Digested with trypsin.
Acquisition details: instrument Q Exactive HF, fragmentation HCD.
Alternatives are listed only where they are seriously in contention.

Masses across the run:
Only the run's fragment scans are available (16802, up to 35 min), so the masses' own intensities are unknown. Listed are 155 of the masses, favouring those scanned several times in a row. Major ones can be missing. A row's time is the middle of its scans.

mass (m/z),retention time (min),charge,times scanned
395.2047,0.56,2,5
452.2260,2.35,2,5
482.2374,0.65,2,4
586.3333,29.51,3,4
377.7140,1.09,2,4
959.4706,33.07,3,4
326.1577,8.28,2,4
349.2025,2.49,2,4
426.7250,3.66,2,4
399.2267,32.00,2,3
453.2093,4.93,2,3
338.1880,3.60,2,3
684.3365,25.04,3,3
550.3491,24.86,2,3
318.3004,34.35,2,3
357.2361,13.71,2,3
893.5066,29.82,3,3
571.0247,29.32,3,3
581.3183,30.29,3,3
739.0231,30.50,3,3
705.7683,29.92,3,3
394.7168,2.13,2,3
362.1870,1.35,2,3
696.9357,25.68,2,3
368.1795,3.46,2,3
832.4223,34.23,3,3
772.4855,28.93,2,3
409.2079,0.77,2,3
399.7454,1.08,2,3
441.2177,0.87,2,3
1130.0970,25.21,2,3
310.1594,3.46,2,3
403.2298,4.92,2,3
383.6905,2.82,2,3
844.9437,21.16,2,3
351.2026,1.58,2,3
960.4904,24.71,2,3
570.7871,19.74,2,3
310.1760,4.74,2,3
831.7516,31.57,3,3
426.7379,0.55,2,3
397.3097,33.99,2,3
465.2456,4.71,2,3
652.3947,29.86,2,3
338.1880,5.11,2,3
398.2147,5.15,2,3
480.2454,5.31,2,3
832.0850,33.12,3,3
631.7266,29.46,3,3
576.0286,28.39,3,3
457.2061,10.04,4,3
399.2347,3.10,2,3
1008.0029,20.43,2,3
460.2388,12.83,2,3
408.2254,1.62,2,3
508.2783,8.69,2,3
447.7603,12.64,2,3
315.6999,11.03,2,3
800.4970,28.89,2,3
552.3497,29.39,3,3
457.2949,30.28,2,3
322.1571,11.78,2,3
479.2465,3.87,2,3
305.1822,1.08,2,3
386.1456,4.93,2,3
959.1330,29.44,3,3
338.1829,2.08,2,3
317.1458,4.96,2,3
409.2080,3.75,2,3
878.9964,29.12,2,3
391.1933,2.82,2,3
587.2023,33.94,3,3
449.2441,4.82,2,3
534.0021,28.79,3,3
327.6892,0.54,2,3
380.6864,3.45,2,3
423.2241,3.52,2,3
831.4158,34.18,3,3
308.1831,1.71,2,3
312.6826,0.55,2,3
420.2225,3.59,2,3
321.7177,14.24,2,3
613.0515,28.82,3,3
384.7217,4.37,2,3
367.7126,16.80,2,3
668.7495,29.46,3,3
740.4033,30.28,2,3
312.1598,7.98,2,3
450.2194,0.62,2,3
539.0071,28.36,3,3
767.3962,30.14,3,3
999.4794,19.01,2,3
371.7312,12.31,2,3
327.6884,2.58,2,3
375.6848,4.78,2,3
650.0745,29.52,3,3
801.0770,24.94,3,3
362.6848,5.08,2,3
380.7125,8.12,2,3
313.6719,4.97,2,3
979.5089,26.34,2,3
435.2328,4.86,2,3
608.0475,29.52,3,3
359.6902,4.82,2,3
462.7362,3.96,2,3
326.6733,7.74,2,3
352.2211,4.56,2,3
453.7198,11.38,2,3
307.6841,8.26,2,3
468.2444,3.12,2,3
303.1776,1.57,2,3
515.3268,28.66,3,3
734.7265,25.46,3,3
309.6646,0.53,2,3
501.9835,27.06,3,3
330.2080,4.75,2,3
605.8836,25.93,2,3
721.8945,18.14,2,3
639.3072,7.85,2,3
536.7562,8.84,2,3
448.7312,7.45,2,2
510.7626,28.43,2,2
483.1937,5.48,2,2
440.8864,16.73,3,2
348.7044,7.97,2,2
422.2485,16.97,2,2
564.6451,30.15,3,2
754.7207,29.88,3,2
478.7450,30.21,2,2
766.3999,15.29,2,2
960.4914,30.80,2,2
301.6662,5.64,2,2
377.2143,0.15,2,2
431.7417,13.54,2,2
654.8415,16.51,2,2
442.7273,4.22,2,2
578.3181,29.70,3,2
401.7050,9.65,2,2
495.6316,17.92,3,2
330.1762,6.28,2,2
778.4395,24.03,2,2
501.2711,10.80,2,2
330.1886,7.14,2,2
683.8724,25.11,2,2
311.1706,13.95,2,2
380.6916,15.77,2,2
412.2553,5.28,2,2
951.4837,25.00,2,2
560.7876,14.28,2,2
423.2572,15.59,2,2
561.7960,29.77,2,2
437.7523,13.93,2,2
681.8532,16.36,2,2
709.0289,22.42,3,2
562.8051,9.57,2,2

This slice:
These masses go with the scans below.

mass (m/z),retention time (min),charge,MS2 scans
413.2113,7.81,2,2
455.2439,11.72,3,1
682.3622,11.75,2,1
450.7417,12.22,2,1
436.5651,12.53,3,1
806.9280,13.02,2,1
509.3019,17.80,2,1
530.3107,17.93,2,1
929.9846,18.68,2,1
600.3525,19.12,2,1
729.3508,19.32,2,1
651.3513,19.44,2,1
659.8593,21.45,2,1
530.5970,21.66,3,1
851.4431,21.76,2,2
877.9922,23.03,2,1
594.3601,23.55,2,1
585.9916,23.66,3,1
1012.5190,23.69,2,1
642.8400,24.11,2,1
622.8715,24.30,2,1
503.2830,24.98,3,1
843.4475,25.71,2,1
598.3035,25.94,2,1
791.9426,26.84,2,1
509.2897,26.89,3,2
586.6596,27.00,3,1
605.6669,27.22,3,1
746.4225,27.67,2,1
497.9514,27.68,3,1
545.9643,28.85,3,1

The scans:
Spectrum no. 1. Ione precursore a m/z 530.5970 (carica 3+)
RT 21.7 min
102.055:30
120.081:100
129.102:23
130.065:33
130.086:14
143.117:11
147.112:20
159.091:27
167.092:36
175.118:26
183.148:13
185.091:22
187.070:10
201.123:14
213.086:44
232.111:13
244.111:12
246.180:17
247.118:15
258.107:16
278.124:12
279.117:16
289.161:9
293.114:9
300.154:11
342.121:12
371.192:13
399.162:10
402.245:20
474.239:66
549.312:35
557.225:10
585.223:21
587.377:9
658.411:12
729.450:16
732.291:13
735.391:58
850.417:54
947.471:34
Match: [+57.0215]-HM[+15.9949]GWFEAADLIVK (very weak) / H[+57.0215]M[+15.9949]GWFEAADLIVK (very weak)
The fragments leave the site open.
Marked peaks, taking the likeliest candidate:
147.112,y1
246.180,y2
587.377,y5
658.411,y6
729.450,y7
342.121,b2
585.223,b4
293.114,b4++
732.291,b5
129.102,y1-H2O
130.086,y1-NH3
278.124,b2-CH4SO
167.092,a1
557.225,a4
258.107,internal AAD
300.154,internal ADL
371.192,internal AADL
102.055,imm(E)
120.081,imm(F)
159.091,imm(W)

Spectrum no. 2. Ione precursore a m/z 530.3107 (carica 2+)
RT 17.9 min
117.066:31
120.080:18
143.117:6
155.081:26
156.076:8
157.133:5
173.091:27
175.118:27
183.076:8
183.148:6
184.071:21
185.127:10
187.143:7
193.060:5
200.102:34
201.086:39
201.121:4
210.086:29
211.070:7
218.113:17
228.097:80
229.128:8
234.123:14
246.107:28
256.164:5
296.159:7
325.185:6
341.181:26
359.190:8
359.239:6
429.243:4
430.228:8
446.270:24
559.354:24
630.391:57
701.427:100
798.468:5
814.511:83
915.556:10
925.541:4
Match: [+57.0215]-STLAALSLAR (strong)
Marked peaks:
175.118,y1
359.239,y3
446.270,y4
559.354,y5
630.391,y6
701.427,y7
814.511,y8
915.556,y9
246.107,b2
359.190,b3
430.228,b4
229.128,y2-NH3
429.243,y4-NH3
228.097,b2-H2O
341.181,b3-H2O
117.066,a1
218.113,a2
157.133,internal LA-CO
185.127,internal LA
201.121,internal LS
256.164,internal LAA

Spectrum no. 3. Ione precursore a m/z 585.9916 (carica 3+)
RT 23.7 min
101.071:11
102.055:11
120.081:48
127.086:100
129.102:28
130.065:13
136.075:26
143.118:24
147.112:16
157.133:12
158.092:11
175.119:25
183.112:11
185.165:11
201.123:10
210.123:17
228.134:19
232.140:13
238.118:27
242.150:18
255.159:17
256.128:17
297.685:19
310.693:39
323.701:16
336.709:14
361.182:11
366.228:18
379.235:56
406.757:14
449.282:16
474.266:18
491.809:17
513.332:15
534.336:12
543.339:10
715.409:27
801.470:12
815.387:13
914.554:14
Match: LKGNTGEN[+0.9840]LLQLLEGR (weak) / LKGN[+0.9840]TGENLLQLLEGR (very weak)
The fragments leave the site open.
Marked peaks, taking the likeliest candidate:
175.119,y1
232.140,y2
361.182,y3
474.266,y4
715.409,y6
815.387,b8
158.092,y1-NH3
101.071,imm(Q)
102.055,imm(E)

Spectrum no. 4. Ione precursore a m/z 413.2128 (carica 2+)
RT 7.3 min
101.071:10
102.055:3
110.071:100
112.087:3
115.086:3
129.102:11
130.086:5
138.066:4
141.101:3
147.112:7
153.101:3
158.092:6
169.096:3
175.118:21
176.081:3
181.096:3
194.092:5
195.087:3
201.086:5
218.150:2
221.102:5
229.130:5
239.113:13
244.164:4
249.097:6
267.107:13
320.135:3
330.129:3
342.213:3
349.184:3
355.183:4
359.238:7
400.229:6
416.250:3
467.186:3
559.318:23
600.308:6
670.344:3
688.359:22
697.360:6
Match: HEAELAR (very strong)
Marked peaks:
175.118,y1
359.238,y3
559.318,y5
688.359,y6
267.107,b2
467.186,b4
158.092,y1-NH3
229.130,y2-NH3
342.213,y3-NH3
670.344,y6-H2O
249.097,b2-H2O
320.135,b3-H2O
239.113,a2
201.086,internal EA
330.129,internal EAE
102.055,imm(E)
110.071,imm(H)
112.087,imm(R-NH3)

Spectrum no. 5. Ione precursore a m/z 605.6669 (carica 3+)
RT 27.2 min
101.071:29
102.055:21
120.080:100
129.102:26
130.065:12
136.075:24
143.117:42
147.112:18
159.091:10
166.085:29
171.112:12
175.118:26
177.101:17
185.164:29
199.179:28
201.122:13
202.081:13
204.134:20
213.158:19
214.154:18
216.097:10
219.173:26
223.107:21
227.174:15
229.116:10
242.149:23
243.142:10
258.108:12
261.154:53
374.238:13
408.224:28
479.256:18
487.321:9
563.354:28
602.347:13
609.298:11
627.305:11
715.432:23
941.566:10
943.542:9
Match: [+57.0215]-LANTTSVQEVLDLLGGK (strong)
Marked peaks:
147.112,y1
204.134,y2
261.154,y3
374.238,y4
487.321,y5
602.347,y6
715.432,y7
943.542,y9
171.112,b1
242.149,b2
129.102,y1-H2O
243.142,y3-H2O
627.305,b6-H2O
143.117,a1
214.154,a2
101.071,imm(Q)
102.055,imm(E)

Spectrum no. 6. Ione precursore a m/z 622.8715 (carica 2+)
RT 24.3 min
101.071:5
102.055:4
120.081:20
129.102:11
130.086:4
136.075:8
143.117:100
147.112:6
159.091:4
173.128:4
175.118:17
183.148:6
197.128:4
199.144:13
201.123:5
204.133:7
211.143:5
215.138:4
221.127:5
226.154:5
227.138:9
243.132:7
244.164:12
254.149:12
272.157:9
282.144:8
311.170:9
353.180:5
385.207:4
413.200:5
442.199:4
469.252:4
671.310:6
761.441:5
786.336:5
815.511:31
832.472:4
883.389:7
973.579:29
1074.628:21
Match: [+57.0215]-ITGTPLAFLVR (very weak)
Marked peaks:
175.118,y1
815.511,y7
973.579,y9
1074.628,y10
272.157,b2
254.149,b2-H2O
311.170,b3-H2O
143.117,a1
244.164,a2
183.148,internal PL-CO
211.143,internal PL
120.081,imm(F)

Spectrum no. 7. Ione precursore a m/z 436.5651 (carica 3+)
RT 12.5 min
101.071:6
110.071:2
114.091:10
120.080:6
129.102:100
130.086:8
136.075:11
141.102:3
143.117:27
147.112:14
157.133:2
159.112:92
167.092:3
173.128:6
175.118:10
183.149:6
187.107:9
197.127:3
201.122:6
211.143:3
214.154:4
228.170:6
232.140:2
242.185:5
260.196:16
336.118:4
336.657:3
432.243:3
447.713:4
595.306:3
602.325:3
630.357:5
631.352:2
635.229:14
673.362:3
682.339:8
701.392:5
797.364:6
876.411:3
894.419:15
Match: SVVKPN[+0.9840]SYGDIK (very strong)
Marked peaks:
147.112,y1
260.196,y2
432.243,y4
595.306,y5
682.339,y6
797.364,y7
894.419,y8
447.713,y8++
187.107,b2
129.102,y1-H2O
130.086,y1-NH3
242.185,y2-H2O
876.411,y8-H2O
159.112,a2
228.170,internal VK
336.118,internal YGD
635.229,internal PN[+0.9840]SYGD
136.075,imm(Y)

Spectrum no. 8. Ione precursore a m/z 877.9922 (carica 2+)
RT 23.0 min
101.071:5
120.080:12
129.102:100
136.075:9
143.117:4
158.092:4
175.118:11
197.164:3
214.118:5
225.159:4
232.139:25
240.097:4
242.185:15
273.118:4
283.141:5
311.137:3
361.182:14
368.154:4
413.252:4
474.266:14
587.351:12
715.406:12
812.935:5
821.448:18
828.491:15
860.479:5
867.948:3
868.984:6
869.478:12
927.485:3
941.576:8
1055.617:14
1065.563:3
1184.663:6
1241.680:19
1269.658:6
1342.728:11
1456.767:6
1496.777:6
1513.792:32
Match: LKGNTGENLLQLLEGR (very strong)
Marked peaks:
175.118,y1
232.139,y2
361.182,y3
474.266,y4
587.351,y5
715.406,y6
828.491,y7
941.576,y8
1055.617,y9
1184.663,y10
1241.680,y11
1342.728,y12
1456.767,y13
1513.792,y14
821.448,y15++
242.185,b2
413.252,b4
927.485,b9
158.092,y1-NH3
1496.777,y14-NH3
812.935,y15-NH3++
225.159,b2-NH3
868.984,prec-H2O++
869.478,prec-NH3++
273.118,internal GNT
101.071,imm(Q)

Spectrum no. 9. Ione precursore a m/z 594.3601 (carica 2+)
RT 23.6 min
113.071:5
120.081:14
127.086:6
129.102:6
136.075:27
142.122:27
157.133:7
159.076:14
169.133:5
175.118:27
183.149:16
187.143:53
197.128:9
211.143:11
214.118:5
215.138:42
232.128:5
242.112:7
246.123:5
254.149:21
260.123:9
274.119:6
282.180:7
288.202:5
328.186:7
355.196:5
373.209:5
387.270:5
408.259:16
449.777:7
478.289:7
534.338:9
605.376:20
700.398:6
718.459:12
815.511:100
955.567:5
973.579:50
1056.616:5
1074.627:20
Match: ITGTPLAFLVR (very strong)
Marked peaks:
175.118,y1
387.270,y3
534.338,y4
605.376,y5
718.459,y6
815.511,y7
408.259,y7++
973.579,y9
1074.627,y10
215.138,b2
373.209,b4
449.777,y8-H2O++
955.567,y9-H2O
478.289,y9-H2O++
1056.616,y10-H2O
197.128,b2-H2O
254.149,b3-H2O
355.196,b4-H2O
187.143,a2
159.076,internal TG
183.149,internal PL-CO
211.143,internal PL
242.112,internal TGT-H2O
260.123,internal TGT
282.180,internal PLA
120.081,imm(F)

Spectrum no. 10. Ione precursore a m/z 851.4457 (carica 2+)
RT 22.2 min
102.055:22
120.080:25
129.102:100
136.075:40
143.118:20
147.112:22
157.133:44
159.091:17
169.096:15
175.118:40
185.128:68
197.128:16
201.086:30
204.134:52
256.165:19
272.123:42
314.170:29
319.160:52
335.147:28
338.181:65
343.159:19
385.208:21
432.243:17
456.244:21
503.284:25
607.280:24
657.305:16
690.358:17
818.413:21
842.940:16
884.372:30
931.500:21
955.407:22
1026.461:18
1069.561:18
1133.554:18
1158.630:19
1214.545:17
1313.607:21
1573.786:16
Match: LAEAALNM[+15.9949]LQQAIDGK (very strong)
Marked peaks:
147.112,y1
204.134,y2
319.160,y3
432.243,y4
503.284,y5
1133.554,y10
185.128,b2
314.170,b3
385.208,b4
456.244,b5
129.102,y1-H2O
1069.561,y10-CH4SO
157.133,a2
256.165,internal AAL
272.123,internal AEA
343.159,internal AEAA
102.055,imm(E)

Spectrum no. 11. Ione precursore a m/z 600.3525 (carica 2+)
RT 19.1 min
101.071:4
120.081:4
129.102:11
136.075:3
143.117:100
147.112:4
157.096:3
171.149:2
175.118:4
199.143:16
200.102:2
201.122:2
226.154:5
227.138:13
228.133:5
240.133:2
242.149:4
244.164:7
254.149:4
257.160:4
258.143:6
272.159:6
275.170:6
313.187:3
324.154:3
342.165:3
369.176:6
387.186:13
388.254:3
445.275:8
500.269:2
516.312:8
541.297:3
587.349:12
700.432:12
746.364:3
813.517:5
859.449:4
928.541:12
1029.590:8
Match: [+57.0215]-LTDILAAGLQK (strong)
Marked peaks:
147.112,y1
275.170,y2
388.254,y3
445.275,y4
516.312,y5
587.349,y6
700.432,y7
813.517,y8
928.541,y9
1029.590,y10
272.159,b2
387.186,b3
500.269,b4
129.102,y1-H2O
257.160,y2-H2O
258.143,y2-NH3
254.149,b2-H2O
369.176,b3-H2O
143.117,a1
244.164,a2
200.102,internal AAG
242.149,internal LQ
313.187,internal LAAG
101.071,imm(Q)

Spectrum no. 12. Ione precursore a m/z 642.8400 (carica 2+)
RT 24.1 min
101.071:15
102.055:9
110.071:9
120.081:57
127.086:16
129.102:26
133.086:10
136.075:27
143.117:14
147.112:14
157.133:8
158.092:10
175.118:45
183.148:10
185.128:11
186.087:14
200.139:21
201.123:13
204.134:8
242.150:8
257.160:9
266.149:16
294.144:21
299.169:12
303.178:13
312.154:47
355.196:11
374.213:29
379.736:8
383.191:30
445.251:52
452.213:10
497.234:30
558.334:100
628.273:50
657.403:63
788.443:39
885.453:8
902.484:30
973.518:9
Match: [-17.0265]-QSLANMVLAAQR (very strong)
Marked peaks:
175.118,y1
303.178,y2
374.213,y3
445.251,y4
558.334,y5
657.403,y6
788.443,y7
902.484,y8
973.518,y9
312.154,b3
383.191,b4
497.234,b5
628.273,b6
158.092,y1-NH3
885.453,y8-NH3
294.144,b3-H2O
355.196,a4
157.133,internal LA-CO
185.128,internal LA
186.087,internal AN
201.123,internal SL
299.169,internal LAN
101.071,imm(Q)

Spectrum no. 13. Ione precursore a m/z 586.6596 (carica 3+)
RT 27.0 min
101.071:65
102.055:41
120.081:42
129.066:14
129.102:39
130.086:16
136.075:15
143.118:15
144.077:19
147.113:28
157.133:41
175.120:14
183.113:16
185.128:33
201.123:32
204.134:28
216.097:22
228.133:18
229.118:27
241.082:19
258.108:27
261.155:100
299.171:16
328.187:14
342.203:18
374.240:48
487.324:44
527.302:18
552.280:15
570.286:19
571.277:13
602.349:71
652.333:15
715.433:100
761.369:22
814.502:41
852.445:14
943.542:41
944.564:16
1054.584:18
Against scan 5, this peptide measures about 57.02 Da lighter. Shared peaks include scan 5's y1, y2, y3, y4, y5, y6, y7 and y9. Shifted by that mass: scan 5's b2 to 185.128.
Match: LANTTSVQEVLDLLGGK (very strong)
Marked peaks:
147.113,y1
204.134,y2
261.155,y3
374.240,y4
487.324,y5
602.349,y6
715.433,y7
814.502,y8
943.542,y9
185.128,b2
299.171,b3
129.102,y1-H2O
130.086,y1-NH3
1054.584,y10-NH3
527.302,y10-H2O++
570.286,b6-H2O
571.277,b6-NH3
157.133,a2
201.123,internal EV-CO
216.097,internal NT
228.133,internal VQ
229.118,internal EV
258.108,internal QE
328.187,internal VLD
342.203,internal EVL
101.071,imm(Q)
102.055,imm(E)

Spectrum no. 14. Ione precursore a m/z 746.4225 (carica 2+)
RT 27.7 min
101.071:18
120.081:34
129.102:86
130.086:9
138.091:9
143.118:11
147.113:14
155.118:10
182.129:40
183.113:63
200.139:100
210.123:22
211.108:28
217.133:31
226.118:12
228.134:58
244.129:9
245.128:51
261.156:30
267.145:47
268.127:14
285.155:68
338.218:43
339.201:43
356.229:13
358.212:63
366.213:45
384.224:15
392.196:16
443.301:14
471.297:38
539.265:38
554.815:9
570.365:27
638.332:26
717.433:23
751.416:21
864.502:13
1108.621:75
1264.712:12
Match: QVGVPFIIVFMNK (very strong)
Marked peaks:
147.113,y1
261.156,y2
392.196,y3
539.265,y4
638.332,y5
751.416,y6
864.502,y7
1108.621,y9
554.815,y9++
1264.712,y11
228.134,b2
285.155,b3
384.224,b4
129.102,y1-H2O
130.086,y1-NH3
244.129,y2-NH3
210.123,b2-H2O
211.108,b2-NH3
267.145,b3-H2O
268.127,b3-NH3
366.213,b4-H2O
101.071,a1
200.139,a2
356.229,a4
217.133,internal PF-CO
245.128,internal PF
358.212,internal PFI
471.297,internal PFII
570.365,internal PFIIV
717.433,internal PFIIVF
120.081,imm(F)

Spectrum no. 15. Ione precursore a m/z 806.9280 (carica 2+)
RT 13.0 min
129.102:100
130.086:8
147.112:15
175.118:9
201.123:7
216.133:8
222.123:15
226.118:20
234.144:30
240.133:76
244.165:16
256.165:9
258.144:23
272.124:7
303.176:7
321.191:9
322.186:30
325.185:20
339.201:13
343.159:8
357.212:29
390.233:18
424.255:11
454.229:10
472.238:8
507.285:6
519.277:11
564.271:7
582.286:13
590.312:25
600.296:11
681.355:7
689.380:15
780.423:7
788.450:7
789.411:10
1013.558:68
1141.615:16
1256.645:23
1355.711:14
Match: EKVDGAPQVVAEGVSK (very strong)
Marked peaks:
147.112,y1
234.144,y2
390.233,y4
519.277,y5
590.312,y6
689.380,y7
788.450,y8
1013.558,y10
507.285,y10++
1141.615,y12
1256.645,y13
1355.711,y14
258.144,b2
357.212,b3
472.238,b4
600.296,b6
129.102,y1-H2O
130.086,y1-NH3
216.133,y2-H2O
240.133,b2-H2O
339.201,b3-H2O
454.229,b4-H2O
582.286,b6-H2O
681.355,b14-H2O++
226.118,internal PQ
272.124,internal VDG
325.185,internal PQV
343.159,internal VDGA
424.255,internal PQVV

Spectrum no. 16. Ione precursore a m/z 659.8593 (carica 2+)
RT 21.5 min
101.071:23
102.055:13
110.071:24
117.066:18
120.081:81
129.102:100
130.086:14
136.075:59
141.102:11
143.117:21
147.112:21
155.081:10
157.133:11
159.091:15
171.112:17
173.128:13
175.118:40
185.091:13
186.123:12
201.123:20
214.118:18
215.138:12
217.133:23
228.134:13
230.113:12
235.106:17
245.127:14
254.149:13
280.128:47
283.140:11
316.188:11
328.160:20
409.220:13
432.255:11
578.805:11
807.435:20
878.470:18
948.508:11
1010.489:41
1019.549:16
Match: [+57.0215]-VGNLAFLDVTGR (moderate)
Marked peaks:
175.118,y1
432.255,y4
807.435,y7
878.470,y8
214.118,b2
328.160,b3
129.102,a1
186.123,a2
120.081,imm(F)

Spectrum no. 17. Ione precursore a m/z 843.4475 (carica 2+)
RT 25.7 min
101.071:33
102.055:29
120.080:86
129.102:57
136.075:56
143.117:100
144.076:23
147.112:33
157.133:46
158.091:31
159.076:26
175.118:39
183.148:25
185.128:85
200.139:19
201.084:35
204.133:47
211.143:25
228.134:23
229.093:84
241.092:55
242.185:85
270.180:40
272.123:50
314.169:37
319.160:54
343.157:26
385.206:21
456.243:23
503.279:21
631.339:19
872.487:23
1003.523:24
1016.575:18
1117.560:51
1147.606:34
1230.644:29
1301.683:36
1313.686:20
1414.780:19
Against scan 10, this peptide measures about 16.00 Da lighter. The peaks in common include scan 10's b2, b3, b4, b5, y1, y2, y3 and y5. Shifted by that mass: that scan's y10 to 1117.560.
Match: LAEAALNMLQQAIDGK (very strong)
Marked peaks:
147.112,y1
204.133,y2
319.160,y3
503.279,y5
631.339,y6
872.487,y8
1003.523,y9
1117.560,y10
1230.644,y11
1301.683,y12
185.128,b2
314.169,b3
385.206,b4
456.243,b5
129.102,y1-H2O
157.133,a2
272.123,internal AEA
343.157,internal AEAA
101.071,imm(Q)
102.055,imm(E)

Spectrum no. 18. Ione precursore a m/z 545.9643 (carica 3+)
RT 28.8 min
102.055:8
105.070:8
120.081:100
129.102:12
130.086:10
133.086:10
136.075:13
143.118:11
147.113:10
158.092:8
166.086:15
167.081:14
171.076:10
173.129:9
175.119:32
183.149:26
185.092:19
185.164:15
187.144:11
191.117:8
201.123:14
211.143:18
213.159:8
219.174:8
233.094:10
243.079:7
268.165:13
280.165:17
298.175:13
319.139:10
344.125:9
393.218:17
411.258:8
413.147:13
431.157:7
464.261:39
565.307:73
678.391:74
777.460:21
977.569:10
Match: EMTSPLSLVITAFAR (very strong)
Marked peaks:
175.119,y1
393.218,y3
464.261,y4
565.307,y5
678.391,y6
777.460,y7
977.569,y9
158.092,y1-NH3
243.079,b2-H2O
344.125,b3-H2O
431.157,b4-H2O
102.055,a1
233.094,a2
167.081,internal SP-H2O
173.129,internal LS-CO
183.149,internal PL-CO
185.092,internal SP
185.164,internal LV-CO
201.123,internal LS
211.143,internal PL
213.159,internal LV
280.165,internal SPL-H2O
298.175,internal SPL
411.258,internal PLSL
120.081,imm(F)

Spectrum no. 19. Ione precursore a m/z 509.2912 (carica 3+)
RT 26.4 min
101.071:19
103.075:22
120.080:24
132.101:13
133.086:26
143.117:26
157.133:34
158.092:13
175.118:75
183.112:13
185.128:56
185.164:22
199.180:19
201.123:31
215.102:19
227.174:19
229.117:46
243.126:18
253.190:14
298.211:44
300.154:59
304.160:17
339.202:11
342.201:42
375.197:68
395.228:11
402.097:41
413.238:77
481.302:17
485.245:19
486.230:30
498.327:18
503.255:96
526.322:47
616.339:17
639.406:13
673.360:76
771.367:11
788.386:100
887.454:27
Match: LDLALLVDGLQAER (very strong)
Marked peaks:
175.118,y1
304.160,y2
375.197,y3
503.255,y4
616.339,y5
673.360,y6
788.386,y7
887.454,y8
229.117,b2
342.201,b3
413.238,b4
526.322,b5
639.406,b6
158.092,y1-NH3
485.245,y4-H2O
486.230,y4-NH3
243.126,y4-H2O++
771.367,y7-NH3
395.228,b4-H2O
201.123,a2
498.327,a5
157.133,internal LA-CO
185.128,internal LA
199.180,internal LL-CO
215.102,internal VD
227.174,internal LL
298.211,internal LAL
300.154,internal DLA
101.071,imm(Q)

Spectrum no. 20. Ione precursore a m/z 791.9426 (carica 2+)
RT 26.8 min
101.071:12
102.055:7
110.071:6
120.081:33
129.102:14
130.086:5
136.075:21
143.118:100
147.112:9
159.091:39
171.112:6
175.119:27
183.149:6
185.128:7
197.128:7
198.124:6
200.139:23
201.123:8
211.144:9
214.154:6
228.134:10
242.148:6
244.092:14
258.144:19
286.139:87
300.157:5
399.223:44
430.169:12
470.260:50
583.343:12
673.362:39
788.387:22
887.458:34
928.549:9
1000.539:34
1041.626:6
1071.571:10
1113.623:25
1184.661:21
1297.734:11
Relative to scan 19, this peptide measures about 57.02 Da heavier. The peaks in common include that scan's y1, y6, y7 and y8. Shifted by that mass: scan 19's b2 to 286.139, b3 to 399.223, b4 to 470.260, b5 to 583.343.
Match: [+57.0215]-LDLALLVDGLQAER (strong)
Marked peaks:
175.119,y1
673.362,y6
788.387,y7
887.458,y8
1000.539,y9
1113.623,y10
1184.661,y11
1297.734,y12
171.112,b1
286.139,b2
399.223,b3
470.260,b4
583.343,b5
143.118,a1
258.144,a2
185.128,internal LA
214.154,internal LQ-CO
242.148,internal LQ
300.157,internal DLA
101.071,imm(Q)
102.055,imm(E)

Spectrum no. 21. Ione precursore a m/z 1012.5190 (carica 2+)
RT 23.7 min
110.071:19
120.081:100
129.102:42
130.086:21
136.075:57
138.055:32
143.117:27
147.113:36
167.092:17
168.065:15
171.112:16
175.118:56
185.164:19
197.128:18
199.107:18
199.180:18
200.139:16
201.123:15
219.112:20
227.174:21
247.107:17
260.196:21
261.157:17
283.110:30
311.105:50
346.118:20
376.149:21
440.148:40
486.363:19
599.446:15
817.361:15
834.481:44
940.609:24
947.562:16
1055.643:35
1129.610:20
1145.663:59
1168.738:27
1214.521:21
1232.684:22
Match: M[+15.9949]YEC[+57.0215]GQAIDGGAGVLLLIK (strong)
Marked peaks:
147.113,y1
260.196,y2
486.363,y4
599.446,y5
940.609,y10
1055.643,y11
311.105,b2
440.148,b3
129.102,y1-H2O
130.086,y1-NH3
247.107,b2-CH4SO
376.149,b3-CH4SO
283.110,a2
346.118,internal C[+57.0215]GQ
136.075,imm(Y)

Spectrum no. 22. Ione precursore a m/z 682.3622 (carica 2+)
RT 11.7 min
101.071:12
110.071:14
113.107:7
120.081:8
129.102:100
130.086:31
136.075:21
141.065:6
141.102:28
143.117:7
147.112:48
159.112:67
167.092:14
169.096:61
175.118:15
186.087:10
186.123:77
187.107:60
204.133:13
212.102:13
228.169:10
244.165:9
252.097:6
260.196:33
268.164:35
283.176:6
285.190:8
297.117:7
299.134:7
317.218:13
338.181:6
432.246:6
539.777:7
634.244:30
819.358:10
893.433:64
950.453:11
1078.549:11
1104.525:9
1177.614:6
Against scan 7, the neutral mass is about 56.04 Da heavier. The peaks in common include scan 7's b2, y1, y2 and y4.
Match: SVVK[+57.0215]PNSYGDIK (moderate)
Marked peaks:
147.112,y1
260.196,y2
432.246,y4
893.433,y8
1078.549,y9
539.777,y9++
1177.614,y10
187.107,b2
1104.525,b10
129.102,y1-H2O
130.086,y1-NH3
169.096,b2-H2O
268.164,b3-H2O
159.112,a2
212.102,internal PN
283.176,internal K[+57.0215]P
285.190,internal VK[+57.0215]
299.134,internal PNS
634.244,internal PNSYGD
136.075,imm(Y)

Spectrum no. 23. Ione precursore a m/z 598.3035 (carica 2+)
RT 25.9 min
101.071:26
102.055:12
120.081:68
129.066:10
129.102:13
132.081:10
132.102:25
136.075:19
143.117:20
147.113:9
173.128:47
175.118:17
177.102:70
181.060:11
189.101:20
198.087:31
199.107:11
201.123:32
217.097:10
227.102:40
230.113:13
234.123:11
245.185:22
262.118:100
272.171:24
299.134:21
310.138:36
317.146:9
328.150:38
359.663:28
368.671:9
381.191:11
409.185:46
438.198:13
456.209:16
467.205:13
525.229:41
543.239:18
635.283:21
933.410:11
Match: [+57.0215]-FGFPETQSLL (moderate)
Marked peaks:
132.102,y1
245.185,y2
262.118,b2
409.185,b3
635.283,b5
933.410,b8-H2O
177.102,a1
234.123,a2
381.191,a3
299.134,internal TQS-H2O
310.138,internal PET-H2O
317.146,internal TQS
328.150,internal PET
456.209,internal PETQ
543.239,internal PETQS
101.071,imm(Q)
102.055,imm(E)
120.081,imm(F)

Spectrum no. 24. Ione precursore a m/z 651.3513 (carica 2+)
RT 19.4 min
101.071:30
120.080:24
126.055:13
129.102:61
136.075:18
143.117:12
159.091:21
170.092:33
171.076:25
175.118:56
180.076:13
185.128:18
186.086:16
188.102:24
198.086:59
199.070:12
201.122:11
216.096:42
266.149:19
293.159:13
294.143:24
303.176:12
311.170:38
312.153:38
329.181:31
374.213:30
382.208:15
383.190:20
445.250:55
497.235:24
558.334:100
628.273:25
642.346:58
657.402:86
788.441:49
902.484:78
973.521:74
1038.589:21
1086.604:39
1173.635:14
Compared with scan 12, this peptide measures about 17.02 Da heavier. Shared peaks include that scan's y2, y3, y4, y5, y6, y7, y8 and y9. Moved by the same mass: scan 12's b3 to 329.181.
Match: QSLANMVLAAQR (very strong)
Marked peaks:
175.118,y1
303.176,y2
374.213,y3
445.250,y4
558.334,y5
657.402,y6
788.441,y7
902.484,y8
973.521,y9
1086.604,y10
1173.635,y11
216.096,b2
329.181,b3
198.086,b2-H2O
199.070,b2-NH3
311.170,b3-H2O
312.153,b3-NH3
382.208,b4-H2O
383.190,b4-NH3
497.235,b5-NH3
628.273,b6-NH3
101.071,a1
188.102,a2
642.346,prec-H2O++
185.128,internal LA
186.086,internal AN
201.122,internal SL

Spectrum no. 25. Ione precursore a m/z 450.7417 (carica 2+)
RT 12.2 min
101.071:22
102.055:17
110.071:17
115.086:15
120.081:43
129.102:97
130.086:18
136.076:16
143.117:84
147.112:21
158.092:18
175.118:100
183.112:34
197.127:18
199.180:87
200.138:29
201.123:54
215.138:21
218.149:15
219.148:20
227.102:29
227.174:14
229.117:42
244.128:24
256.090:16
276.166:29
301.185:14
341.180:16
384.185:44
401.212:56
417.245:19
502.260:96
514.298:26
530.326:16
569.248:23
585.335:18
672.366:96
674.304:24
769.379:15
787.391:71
Match: IDSALPER (very strong)
Marked peaks:
175.118,y1
401.212,y3
514.298,y4
585.335,y5
672.366,y6
787.391,y7
229.117,b2
158.092,y1-NH3
384.185,y3-NH3
769.379,y7-H2O
201.123,a2
102.055,imm(E)

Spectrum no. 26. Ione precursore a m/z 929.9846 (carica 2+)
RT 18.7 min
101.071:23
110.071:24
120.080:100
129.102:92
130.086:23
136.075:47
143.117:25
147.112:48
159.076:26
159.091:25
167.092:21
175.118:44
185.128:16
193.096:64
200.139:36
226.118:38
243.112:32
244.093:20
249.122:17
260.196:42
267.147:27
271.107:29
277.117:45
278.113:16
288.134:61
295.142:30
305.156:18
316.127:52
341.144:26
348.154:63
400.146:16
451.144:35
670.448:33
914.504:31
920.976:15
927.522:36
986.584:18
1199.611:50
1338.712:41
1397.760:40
Match: [+57.0215]-QFEPQDATTNPSLILK (very weak)
Marked peaks:
147.112,y1
260.196,y2
670.448,y6
986.584,y9
1397.760,y13
129.102,y1-H2O
130.086,y1-NH3
316.127,b2-NH3
305.156,a2
920.976,prec-H2O++
341.144,internal PQD
101.071,imm(Q)
120.080,imm(F)

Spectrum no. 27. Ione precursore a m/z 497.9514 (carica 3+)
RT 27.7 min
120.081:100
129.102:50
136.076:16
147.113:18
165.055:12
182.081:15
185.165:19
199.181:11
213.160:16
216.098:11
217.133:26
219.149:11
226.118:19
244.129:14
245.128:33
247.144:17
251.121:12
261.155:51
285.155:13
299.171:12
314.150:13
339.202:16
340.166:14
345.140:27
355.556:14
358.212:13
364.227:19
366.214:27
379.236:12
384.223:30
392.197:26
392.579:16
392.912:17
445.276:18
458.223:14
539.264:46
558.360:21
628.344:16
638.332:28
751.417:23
The same neutral mass as scan 14, at another charge and at about the same time. Recurring here: that scan's b3, b4, y1, y2, y3, y4, y5 and y6.
Match: QVGVPFIIVFMNK (very strong)
Marked peaks:
147.113,y1
261.155,y2
392.197,y3
539.264,y4
638.332,y5
751.417,y6
285.155,b3
384.223,b4
628.344,b6
129.102,y1-H2O
244.129,y2-NH3
366.214,b4-H2O
185.165,internal IV-CO
213.160,internal IV
217.133,internal PF-CO
219.149,internal VF-CO
245.128,internal PF
247.144,internal VF
358.212,internal PFI
120.081,imm(F)

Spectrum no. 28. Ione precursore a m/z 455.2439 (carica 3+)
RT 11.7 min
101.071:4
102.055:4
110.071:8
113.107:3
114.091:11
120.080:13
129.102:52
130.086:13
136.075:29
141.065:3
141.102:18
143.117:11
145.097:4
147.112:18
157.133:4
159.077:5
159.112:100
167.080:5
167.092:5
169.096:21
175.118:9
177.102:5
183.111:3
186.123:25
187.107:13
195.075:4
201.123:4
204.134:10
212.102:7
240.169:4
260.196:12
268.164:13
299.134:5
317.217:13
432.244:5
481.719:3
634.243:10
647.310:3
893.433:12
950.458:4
Match: SVVK[+57.0215]PNSYGDIK (very weak) / [+57.0215]-SVVKPNSYGDIK (very weak)
The fragments leave the site open.
Marked peaks, taking the likeliest candidate:
147.112,y1
260.196,y2
432.244,y4
893.433,y8
187.107,b2
129.102,y1-H2O
130.086,y1-NH3
169.096,b2-H2O
268.164,b3-H2O
159.112,a2
212.102,internal PN
299.134,internal PNS
634.243,internal PNSYGD
136.075,imm(Y)

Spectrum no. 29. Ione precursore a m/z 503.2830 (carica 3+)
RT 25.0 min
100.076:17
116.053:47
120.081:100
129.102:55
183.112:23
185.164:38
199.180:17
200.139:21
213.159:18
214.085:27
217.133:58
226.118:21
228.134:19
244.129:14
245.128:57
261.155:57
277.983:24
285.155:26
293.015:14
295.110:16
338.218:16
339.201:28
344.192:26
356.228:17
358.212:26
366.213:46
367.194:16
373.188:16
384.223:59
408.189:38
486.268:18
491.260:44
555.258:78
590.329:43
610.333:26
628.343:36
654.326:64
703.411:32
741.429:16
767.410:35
Relative to scan 27, the neutral mass is about 15.99 Da heavier. Recurring here: that scan's b3, b4, b6 and y2. Shifted by that mass: scan 27's y3 to 408.189, y4 to 555.258, y5 to 654.326, y6 to 767.410.
Match: QVGVPFIIVFM[+15.9949]NK (very strong)
Marked peaks:
261.155,y2
408.189,y3
555.258,y4
654.326,y5
767.410,y6
228.134,b2
285.155,b3
384.223,b4
628.343,b6
741.429,b7
129.102,y1-H2O
244.129,y2-NH3
344.192,y3-CH4SO
491.260,y4-CH4SO
590.329,y5-CH4SO
703.411,y6-CH4SO
366.213,b4-H2O
367.194,b4-NH3
610.333,b6-H2O
200.139,a2
356.228,a4
185.164,internal IV-CO
213.159,internal IV
217.133,internal PF-CO
245.128,internal PF
295.110,internal FM[+15.9949]
358.212,internal PFI
120.081,imm(F)

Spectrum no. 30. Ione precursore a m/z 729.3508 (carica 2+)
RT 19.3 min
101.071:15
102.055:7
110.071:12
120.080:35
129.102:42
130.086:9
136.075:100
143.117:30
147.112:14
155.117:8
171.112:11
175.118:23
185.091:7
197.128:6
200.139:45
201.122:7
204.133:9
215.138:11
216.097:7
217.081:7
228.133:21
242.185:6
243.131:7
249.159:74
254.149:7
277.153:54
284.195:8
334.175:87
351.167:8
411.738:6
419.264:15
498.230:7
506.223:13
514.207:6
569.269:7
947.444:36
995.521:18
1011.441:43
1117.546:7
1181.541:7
Match: no reliable match

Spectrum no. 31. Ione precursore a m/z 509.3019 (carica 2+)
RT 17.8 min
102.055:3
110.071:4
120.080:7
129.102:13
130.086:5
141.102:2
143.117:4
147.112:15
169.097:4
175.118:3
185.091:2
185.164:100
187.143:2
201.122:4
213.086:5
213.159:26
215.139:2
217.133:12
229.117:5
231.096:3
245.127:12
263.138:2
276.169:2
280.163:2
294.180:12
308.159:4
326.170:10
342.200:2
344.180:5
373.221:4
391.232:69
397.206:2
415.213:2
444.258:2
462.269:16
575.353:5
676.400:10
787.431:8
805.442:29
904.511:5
Match: LVETLAPFK (very strong)
Marked peaks:
147.112,y1
294.180,y2
391.232,y3
462.269,y4
575.353,y5
676.400,y6
805.442,y7
904.511,y8
213.159,b2
342.200,b3
129.102,y1-H2O
130.086,y1-NH3
276.169,y2-H2O
373.221,y3-H2O
444.258,y4-H2O
787.431,y7-H2O
185.164,a2
141.102,internal AP-CO
169.097,internal AP
187.143,internal TL-CO
201.122,internal VE-CO
213.086,internal ET-H2O
215.139,internal TL
217.133,internal PF-CO
229.117,internal VE
231.096,internal ET
245.127,internal PF
326.170,internal ETL-H2O
344.180,internal ETL
102.055,imm(E)
120.080,imm(F)

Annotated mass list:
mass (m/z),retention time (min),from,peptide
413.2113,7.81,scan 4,HEAELAR
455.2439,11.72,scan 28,SVVK[+57.0215]PNSYGDIK (only a guess)
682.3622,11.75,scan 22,SVVK[+57.0215]PNSYGDIK (uncertain)
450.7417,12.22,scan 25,IDSALPER
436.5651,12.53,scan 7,SVVKPN[+0.9840]SYGDIK
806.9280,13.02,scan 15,EKVDGAPQVVAEGVSK
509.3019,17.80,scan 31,LVETLAPFK
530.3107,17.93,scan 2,[+57.0215]-STLAALSLAR
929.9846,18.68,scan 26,[+57.0215]-QFEPQDATTNPSLILK (only a guess)
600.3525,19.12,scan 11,[+57.0215]-LTDILAAGLQK
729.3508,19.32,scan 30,unknown
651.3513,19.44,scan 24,QSLANMVLAAQR
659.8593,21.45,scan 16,[+57.0215]-VGNLAFLDVTGR (uncertain)
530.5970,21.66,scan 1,[+57.0215]-HM[+15.9949]GWFEAADLIVK (only a guess)
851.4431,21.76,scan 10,LAEAALNM[+15.9949]LQQAIDGK
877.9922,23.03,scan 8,LKGNTGENLLQLLEGR
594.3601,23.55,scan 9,ITGTPLAFLVR
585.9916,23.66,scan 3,LKGNTGEN[+0.9840]LLQLLEGR (site uncertain)
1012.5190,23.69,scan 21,M[+15.9949]YEC[+57.0215]GQAIDGGAGVLLLIK
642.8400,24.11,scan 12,[-17.0265]-QSLANMVLAAQR
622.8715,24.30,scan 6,[+57.0215]-ITGTPLAFLVR (only a guess)
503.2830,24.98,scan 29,QVGVPFIIVFM[+15.9949]NK
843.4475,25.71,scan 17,LAEAALNMLQQAIDGK
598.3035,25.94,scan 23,[+57.0215]-FGFPETQSLL (uncertain)
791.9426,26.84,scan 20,[+57.0215]-LDLALLVDGLQAER
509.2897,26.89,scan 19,LDLALLVDGLQAER
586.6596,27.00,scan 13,LANTTSVQEVLDLLGGK
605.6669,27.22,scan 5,[+57.0215]-LANTTSVQEVLDLLGGK
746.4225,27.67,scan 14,QVGVPFIIVFMNK
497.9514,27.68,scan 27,QVGVPFIIVFMNK
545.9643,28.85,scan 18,EMTSPLSLVITAFAR